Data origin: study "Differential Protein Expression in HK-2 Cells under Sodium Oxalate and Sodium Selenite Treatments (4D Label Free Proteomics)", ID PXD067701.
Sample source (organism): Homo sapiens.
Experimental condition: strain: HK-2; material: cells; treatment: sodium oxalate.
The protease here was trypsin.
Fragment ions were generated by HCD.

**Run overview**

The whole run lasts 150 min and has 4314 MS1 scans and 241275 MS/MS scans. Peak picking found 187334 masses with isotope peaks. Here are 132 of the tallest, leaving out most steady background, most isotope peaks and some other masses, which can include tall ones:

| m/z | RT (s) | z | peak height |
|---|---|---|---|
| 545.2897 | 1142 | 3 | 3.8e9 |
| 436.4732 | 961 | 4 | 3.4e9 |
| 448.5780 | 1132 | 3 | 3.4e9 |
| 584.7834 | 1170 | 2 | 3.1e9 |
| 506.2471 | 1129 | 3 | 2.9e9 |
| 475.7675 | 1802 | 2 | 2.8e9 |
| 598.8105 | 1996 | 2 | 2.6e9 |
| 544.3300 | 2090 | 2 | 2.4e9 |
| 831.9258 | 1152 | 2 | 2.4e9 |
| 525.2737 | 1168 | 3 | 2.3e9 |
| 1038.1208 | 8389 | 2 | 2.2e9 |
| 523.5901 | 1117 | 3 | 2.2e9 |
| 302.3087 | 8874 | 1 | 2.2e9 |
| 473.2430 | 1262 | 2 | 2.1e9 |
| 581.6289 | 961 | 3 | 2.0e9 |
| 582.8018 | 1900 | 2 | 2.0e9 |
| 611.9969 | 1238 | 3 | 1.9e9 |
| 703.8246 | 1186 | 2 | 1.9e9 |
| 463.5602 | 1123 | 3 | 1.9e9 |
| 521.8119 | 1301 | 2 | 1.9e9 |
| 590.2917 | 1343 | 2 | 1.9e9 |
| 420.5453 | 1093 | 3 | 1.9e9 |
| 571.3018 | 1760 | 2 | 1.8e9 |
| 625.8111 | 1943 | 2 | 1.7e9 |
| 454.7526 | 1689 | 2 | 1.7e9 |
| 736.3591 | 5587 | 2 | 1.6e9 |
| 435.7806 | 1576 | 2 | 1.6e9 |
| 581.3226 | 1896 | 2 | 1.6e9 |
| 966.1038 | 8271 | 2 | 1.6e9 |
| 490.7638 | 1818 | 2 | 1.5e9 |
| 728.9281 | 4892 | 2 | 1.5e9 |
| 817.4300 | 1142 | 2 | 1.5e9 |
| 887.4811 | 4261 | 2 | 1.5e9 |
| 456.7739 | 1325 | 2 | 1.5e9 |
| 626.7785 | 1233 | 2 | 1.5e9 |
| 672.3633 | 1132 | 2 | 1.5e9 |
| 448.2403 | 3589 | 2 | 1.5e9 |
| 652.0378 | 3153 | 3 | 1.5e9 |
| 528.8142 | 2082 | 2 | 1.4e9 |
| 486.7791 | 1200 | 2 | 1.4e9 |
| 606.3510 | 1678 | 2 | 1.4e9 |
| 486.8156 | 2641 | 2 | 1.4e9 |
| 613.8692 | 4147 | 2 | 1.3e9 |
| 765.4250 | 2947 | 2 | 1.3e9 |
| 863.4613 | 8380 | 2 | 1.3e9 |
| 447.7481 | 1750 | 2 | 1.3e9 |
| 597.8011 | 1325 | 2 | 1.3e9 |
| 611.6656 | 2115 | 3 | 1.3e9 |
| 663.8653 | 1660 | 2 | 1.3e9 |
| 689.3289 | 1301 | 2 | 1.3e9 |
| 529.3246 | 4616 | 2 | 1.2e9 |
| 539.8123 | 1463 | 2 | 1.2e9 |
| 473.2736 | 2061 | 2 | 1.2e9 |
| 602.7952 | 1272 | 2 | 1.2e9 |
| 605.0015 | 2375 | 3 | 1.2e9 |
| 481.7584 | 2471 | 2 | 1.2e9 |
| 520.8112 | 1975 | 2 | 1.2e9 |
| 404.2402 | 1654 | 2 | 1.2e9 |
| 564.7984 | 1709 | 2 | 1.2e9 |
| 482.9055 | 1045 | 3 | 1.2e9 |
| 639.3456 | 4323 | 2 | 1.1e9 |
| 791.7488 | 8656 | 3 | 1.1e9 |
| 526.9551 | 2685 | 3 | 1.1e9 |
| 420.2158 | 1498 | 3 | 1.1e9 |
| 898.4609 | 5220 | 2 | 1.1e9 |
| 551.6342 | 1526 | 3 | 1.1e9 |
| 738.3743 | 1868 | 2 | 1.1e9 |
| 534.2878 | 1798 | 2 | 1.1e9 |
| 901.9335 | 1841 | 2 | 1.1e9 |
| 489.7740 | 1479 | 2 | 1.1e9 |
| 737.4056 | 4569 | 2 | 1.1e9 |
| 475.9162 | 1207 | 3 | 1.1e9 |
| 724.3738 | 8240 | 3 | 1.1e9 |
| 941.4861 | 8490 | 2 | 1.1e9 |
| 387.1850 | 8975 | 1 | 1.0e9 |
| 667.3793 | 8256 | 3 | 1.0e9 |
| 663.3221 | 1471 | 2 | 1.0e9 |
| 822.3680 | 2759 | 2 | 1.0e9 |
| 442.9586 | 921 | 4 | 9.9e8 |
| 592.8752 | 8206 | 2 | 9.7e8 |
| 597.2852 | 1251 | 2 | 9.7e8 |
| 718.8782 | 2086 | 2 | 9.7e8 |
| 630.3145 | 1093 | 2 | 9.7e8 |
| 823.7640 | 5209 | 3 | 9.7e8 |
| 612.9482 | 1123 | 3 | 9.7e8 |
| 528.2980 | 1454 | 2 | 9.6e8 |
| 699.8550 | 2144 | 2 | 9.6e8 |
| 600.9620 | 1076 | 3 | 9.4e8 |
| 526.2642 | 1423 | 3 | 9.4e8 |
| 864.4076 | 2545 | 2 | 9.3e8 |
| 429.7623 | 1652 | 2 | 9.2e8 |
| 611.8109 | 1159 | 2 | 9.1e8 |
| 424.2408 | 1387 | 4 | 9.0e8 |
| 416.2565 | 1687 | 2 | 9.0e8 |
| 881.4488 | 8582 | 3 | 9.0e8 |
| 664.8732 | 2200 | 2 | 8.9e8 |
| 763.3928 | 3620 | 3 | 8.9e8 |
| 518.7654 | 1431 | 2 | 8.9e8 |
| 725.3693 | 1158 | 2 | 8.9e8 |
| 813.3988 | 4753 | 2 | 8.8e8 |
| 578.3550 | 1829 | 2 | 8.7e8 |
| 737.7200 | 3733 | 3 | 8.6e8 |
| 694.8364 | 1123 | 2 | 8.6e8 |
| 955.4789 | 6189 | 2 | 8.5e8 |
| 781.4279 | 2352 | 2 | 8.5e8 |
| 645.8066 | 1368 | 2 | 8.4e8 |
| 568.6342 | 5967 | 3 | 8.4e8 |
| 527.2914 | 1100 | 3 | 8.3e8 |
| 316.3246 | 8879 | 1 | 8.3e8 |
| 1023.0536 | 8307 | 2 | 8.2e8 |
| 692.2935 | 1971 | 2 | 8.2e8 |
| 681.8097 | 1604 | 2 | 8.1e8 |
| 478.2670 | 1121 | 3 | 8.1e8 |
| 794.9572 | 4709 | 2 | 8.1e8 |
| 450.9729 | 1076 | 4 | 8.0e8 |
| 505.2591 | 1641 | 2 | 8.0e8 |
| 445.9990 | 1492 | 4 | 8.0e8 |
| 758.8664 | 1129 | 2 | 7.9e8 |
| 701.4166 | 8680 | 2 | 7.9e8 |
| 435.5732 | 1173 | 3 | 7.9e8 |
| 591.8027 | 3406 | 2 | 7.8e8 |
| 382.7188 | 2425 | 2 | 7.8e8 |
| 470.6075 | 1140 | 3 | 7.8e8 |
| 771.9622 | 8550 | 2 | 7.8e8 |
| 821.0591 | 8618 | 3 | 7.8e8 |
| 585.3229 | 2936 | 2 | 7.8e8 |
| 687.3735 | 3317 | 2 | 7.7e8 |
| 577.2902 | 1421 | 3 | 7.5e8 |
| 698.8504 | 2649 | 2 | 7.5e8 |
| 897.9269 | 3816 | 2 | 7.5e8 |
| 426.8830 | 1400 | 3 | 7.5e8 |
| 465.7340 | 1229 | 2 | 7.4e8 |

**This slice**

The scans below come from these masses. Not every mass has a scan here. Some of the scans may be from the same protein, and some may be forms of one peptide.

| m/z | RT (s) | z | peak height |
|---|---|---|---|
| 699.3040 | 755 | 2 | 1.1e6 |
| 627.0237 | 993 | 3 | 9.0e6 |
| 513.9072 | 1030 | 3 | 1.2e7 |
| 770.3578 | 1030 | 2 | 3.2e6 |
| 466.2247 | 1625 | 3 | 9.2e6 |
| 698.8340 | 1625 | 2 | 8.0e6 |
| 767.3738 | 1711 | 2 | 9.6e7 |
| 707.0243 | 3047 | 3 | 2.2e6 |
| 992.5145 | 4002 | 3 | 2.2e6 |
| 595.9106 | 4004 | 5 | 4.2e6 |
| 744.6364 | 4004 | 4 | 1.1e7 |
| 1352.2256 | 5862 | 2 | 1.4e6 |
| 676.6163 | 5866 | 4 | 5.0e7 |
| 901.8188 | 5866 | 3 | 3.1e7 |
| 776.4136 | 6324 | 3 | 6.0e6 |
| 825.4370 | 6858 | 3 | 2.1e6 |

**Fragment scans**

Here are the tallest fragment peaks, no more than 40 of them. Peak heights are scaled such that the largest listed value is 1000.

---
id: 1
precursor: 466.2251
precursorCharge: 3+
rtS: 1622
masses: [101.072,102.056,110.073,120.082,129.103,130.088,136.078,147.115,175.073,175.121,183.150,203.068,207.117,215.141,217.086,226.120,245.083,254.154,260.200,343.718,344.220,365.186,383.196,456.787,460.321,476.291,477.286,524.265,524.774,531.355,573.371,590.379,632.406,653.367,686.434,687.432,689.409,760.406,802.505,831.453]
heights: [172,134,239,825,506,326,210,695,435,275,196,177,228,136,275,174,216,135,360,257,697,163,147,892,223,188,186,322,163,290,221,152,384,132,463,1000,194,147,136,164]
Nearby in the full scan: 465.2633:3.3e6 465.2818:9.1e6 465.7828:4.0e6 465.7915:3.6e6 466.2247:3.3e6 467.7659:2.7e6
Fragment matches: {"147.12": "y1 +K", "260.20": "y2 +L", "760.41": "y6", "831.45": "y7 +A", "524.27": "y9^2+ +SE", "203.07": "b2 +DS", "129.10": "y1-18", "130.09": "y1-17", "175.07": "a2", "102.06": "E immonium", "110.07": "H immonium", "120.08": "F immonium"}
Proposed peptide: DSFSEAHSEFLK, 90%
Protein: Protein disulfide-isomerase A3 (PDIA3, P30101)

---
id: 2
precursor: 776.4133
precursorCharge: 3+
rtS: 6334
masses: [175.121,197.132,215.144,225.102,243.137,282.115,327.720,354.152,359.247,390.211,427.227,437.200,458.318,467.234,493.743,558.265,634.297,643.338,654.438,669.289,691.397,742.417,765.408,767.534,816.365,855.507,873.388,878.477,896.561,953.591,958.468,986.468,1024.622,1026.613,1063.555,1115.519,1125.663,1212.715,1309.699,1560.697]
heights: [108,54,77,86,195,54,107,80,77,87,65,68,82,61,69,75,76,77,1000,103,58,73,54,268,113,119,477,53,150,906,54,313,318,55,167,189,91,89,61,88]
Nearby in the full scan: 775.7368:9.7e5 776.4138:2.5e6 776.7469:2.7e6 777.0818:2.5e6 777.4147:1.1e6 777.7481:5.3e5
Fragment matches: {"175.12": "y1 +R", "359.25": "y3 +AI", "458.32": "y4 +V", "654.44": "y6 +PV", "327.72": "y6^2+", "767.53": "y7 +I", "896.56": "y8 +E", "953.59": "y9 +G", "1024.62": "y10 +A", "1125.66": "y11 +T", "1212.72": "y12 +S", "225.10": "b2 +SH", "354.15": "b3 +E", "467.23": "b4 +L", "669.29": "b6 +SD", "816.37": "b7 +F", "873.39": "b8 +G", "437.20": "b8^2+", "986.47": "b9 +L", "493.74": "b9^2+", "1115.52": "b10 +E", "558.27": "b10^2+", "1560.70": "b15", "878.48": "y17-18^2+", "197.13": "internal-PV", "215.14": "internal-EL-28", "243.14": "internal-EL"}
Proposed peptide: SHELSDFGLESTAGEIPVVAIR, 99%
Protein: Protein disulfide-isomerase A3 (PDIA3, P30101)

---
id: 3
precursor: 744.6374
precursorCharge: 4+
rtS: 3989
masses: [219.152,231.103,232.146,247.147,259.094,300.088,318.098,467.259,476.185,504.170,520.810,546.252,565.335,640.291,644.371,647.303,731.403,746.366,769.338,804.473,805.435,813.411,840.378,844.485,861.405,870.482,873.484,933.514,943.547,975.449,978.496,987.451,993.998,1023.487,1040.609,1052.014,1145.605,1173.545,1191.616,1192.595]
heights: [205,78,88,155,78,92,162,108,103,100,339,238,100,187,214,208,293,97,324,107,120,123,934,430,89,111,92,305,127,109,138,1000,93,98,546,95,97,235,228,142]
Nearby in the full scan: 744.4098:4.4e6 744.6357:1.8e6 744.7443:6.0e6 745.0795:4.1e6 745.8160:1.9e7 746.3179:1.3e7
Fragment matches: {"813.41": "y14^2+", "1052.01": "y18^2+", "873.48": "b7"}
Proposed peptide: KFIQENIFGIC(+57.02)PHMTEDNKDLIQGK, 60%
Protein: Protein disulfide-isomerase A3 (PDIA3, P30101), if the peptide is right

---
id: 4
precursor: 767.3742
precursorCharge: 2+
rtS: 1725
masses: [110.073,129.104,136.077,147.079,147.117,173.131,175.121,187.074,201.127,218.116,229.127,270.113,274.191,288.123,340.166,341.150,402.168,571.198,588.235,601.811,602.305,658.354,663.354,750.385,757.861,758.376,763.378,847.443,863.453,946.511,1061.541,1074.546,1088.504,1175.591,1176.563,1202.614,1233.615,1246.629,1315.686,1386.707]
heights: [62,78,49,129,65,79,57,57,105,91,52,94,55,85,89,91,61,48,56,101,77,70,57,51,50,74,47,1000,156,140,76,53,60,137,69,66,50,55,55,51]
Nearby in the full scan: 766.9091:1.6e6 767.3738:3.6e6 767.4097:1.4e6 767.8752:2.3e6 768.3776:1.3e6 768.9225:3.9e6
Fragment matches: {"175.12": "y1 +R", "274.19": "y2 +V", "663.35": "y5 +PYE", "750.39": "y6 +S", "847.44": "y7 +P", "946.51": "y8 +V", "1061.54": "y9 +D", "1175.59": "y10 +N", "1246.63": "y11 +A", "187.07": "b2 +DA", "288.12": "b3 +T", "588.24": "b6 +AND", "270.11": "b3-18", "341.15": "b4-18", "402.17": "internal-TAND", "136.08": "Y immonium"}
Proposed peptide: DATANDVPSPYEVR, 99%
Protein: Protein disulfide-isomerase A3 (PDIA3, P30101)

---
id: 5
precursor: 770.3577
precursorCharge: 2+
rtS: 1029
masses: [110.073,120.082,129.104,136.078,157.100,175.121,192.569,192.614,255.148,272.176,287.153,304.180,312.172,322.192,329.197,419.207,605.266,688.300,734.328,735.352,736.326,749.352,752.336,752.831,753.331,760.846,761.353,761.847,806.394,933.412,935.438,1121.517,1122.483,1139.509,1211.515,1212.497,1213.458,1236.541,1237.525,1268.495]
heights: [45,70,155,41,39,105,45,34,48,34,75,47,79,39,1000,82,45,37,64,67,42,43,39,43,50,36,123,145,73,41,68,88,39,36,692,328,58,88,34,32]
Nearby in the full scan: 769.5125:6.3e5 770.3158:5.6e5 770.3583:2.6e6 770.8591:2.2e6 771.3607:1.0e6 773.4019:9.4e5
Fragment matches: {"175.12": "y1 +R", "272.18": "y2 +P", "329.20": "y3 +G", "735.35": "y7", "806.39": "y8 +A", "935.44": "y9 +E", "1121.52": "y11 +GE", "1236.54": "y12 +D", "304.18": "b2 +FR", "419.21": "b3 +D", "605.27": "b5 +GE", "734.33": "b6 +E", "933.41": "b9 +AGA", "1211.52": "b11 +YD", "255.15": "y2-17", "312.17": "y3-17", "688.30": "y13-17^2+", "287.15": "b2-17", "761.35": "parent-18^2+", "761.85": "parent-17^2+", "120.08": "F immonium", "136.08": "Y immonium"}
Proposed peptide: FRDGEEAGAYDGPR, 99%
Protein: Protein disulfide-isomerase A3 (PDIA3, P30101)

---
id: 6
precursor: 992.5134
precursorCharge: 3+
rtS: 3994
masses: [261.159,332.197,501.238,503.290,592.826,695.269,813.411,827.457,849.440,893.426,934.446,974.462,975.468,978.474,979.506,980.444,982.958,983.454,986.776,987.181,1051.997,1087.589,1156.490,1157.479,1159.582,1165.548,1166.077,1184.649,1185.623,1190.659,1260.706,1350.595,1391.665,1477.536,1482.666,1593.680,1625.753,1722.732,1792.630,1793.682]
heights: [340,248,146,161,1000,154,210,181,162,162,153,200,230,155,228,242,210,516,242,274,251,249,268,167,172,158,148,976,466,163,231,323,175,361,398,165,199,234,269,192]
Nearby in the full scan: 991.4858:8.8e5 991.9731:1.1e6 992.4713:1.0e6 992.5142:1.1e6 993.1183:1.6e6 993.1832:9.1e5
Fragment matches: {"332.20": "y3 +QGK", "1159.58": "y10", "1391.67": "y12 +MT", "813.41": "y14^2+ +PH", "893.43": "y15^2+ +C(+57.02)", "978.47": "y17^2+ +GI", "1052.00": "y18^2+ +F", "1165.55": "y20^2+ +NI", "1190.66": "b10"}
Proposed peptide: KFIQENIFGIC(+57.02)PHMTEDNKDLIQGK, 90%
Protein: Protein disulfide-isomerase A3 (PDIA3, P30101)

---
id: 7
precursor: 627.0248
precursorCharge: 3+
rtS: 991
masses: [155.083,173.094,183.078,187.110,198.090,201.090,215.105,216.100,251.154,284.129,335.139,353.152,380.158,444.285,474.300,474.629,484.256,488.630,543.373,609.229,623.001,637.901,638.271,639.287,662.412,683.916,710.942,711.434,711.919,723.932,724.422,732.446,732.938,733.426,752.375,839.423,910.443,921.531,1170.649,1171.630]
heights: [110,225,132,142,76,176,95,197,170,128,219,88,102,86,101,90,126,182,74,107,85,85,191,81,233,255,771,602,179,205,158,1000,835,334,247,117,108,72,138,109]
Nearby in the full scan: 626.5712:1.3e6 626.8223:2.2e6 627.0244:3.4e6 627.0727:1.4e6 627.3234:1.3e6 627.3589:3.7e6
Fragment matches: no ion series assigned
Proposed peptide: none found

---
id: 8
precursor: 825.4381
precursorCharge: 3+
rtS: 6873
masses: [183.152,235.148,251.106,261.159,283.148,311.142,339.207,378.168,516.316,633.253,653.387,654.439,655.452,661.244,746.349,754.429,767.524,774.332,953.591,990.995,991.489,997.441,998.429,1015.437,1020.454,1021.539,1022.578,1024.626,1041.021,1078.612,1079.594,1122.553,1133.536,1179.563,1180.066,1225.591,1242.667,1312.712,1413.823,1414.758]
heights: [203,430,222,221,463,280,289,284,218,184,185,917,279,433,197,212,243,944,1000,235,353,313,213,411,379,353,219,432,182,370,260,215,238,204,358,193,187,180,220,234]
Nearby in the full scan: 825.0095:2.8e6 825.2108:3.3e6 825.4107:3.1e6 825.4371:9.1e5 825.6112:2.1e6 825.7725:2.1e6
Against scan 2, the neutral mass is about 147.07 Da heavier. Recurring here: scan 2's y6, y7, y9 and y10. Moved by the same mass: scan 2's b8 to 1020.45 (b9 here), b9 to 1133.54 (b10 here).
Fragment matches: {"654.44": "y6", "767.52": "y7 +I", "953.59": "y9 +GE", "1024.63": "y10 +A", "251.11": "b4^2+", "1020.45": "b9", "1133.54": "b10 +L"}
Proposed peptide: FSHELSDFGLESTAGEIPVVAIR, 90%
Protein: Protein disulfide-isomerase A3 (PDIA3, P30101)

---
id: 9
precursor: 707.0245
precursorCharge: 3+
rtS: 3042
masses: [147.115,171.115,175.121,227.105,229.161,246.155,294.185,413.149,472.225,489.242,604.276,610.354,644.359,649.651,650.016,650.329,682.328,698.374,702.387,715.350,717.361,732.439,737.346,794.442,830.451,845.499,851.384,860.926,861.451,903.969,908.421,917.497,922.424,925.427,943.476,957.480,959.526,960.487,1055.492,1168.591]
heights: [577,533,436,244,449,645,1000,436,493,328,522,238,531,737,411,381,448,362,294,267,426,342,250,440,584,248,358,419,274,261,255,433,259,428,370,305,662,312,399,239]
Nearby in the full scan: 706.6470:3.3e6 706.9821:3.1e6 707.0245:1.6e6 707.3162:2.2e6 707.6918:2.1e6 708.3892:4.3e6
Fragment matches: no ion series assigned
Proposed peptide: none found

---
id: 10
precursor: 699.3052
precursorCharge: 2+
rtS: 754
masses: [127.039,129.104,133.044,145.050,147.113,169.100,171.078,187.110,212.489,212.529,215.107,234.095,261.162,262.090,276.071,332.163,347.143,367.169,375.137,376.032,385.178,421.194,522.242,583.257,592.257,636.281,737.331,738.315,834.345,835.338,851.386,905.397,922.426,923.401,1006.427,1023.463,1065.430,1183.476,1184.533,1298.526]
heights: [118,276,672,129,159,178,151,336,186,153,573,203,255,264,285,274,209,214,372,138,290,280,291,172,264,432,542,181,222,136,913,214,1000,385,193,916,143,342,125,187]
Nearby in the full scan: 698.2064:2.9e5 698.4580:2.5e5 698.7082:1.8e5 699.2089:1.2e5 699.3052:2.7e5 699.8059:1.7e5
Fragment matches: {"147.11": "y1 +K", "261.16": "y2 +N", "421.19": "y3 +C(+57.02)", "522.24": "y4 +T", "636.28": "y5 +N", "737.33": "y6 +T", "851.39": "y7 +N", "922.43": "y8 +A", "1023.46": "y9 +T", "1183.48": "y10 +C(+57.02)", "592.26": "y10^2+", "1298.53": "y11 +D", "215.11": "b2 +VD", "375.14": "b3 +C(+57.02)", "129.10": "y1-18", "834.35": "y7-17", "905.40": "y8-17", "1006.43": "y9-17", "583.26": "y10-18^2+", "187.11": "a2", "347.14": "a3", "234.10": "internal-C(+57.02)T-28", "262.09": "internal-C(+57.02)T", "133.04": "C(cam) immonium"}
Proposed peptide: VDC(+57.02)TANTNTC(+57.02)NK, 99%
Protein: Protein disulfide-isomerase A3 (PDIA3, P30101)

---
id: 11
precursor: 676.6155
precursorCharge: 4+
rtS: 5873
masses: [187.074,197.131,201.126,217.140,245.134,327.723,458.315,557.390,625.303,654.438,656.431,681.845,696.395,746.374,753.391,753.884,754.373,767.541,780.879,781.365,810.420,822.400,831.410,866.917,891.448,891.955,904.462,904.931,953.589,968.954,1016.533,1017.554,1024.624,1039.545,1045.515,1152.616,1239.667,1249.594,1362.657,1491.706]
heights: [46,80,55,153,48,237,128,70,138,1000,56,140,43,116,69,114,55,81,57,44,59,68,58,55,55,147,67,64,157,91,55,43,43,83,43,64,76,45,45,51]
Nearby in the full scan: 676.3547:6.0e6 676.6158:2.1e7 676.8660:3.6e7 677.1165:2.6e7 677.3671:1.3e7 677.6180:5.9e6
Relative to scan 8, the neutral mass is about 229.14 Da heavier. Shared peaks include scan 8's y6, y9 and y10. Shifted by that mass: that scan's b9 to 1249.59 (b11 here), b10 to 1362.66 (b12 here).
Fragment matches: {"458.32": "y4", "557.39": "y5 +V", "654.44": "y6 +P", "327.72": "y6^2+", "953.59": "y9 +GEI", "1024.62": "y10 +A", "1045.52": "b9", "1249.59": "b11 +FG", "625.30": "b11^2+", "1362.66": "b12 +L", "681.85": "b12^2+", "1491.71": "b13 +E", "746.37": "b13^2+", "968.95": "b18^2+", "780.88": "b14-18^2+", "781.37": "b14-17^2+", "831.41": "b15-18^2+", "866.92": "b16-18^2+", "187.07": "internal-GE", "197.13": "internal-PV", "201.13": "internal-LS"}
Proposed peptide: KTFSHELSDFGLESTAGEIPVVAIR, 90%
Protein: Protein disulfide-isomerase A3 (PDIA3, P30101)

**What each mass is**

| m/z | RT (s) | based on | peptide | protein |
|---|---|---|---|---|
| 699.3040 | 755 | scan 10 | VDC(+57.02)TANTNTC(+57.02)NK | PDIA3 |
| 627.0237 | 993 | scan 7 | unknown | - |
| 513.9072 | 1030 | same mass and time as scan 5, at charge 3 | FRDGEEAGAYDGPR | PDIA3 |
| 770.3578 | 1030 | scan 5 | FRDGEEAGAYDGPR | PDIA3 |
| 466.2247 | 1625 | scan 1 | DSFSEAHSEFLK | PDIA3 |
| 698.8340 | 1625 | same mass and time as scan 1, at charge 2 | DSFSEAHSEFLK | PDIA3 |
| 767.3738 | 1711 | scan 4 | DATANDVPSPYEVR | PDIA3 |
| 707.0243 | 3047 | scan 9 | unknown | - |
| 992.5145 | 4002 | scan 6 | KFIQENIFGIC(+57.02)PHMTEDNKDLIQGK | PDIA3 |
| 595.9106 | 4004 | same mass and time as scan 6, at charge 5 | KFIQENIFGIC(+57.02)PHMTEDNKDLIQGK | PDIA3 |
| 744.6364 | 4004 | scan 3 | KFIQENIFGIC(+57.02)PHMTEDNKDLIQGK (uncertain) | PDIA3, if the peptide is right |
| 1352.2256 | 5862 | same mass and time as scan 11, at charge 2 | KTFSHELSDFGLESTAGEIPVVAIR | PDIA3 |
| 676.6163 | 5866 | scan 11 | KTFSHELSDFGLESTAGEIPVVAIR | PDIA3 |
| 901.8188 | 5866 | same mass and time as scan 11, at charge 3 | KTFSHELSDFGLESTAGEIPVVAIR | PDIA3 |
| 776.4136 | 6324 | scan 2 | SHELSDFGLESTAGEIPVVAIR | PDIA3 |
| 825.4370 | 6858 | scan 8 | FSHELSDFGLESTAGEIPVVAIR | PDIA3 |

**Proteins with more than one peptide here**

- Scans 1, 2, 4, 5, 6, 8, 10 and 11: 8 peptides of Protein disulfide-isomerase A3 (PDIA3, P30101). These scans cover residues 83-94, 106-119, 162-173, 234-258, 305-329 and 435-448 of its 505 residues. Scan 3 may belong here too.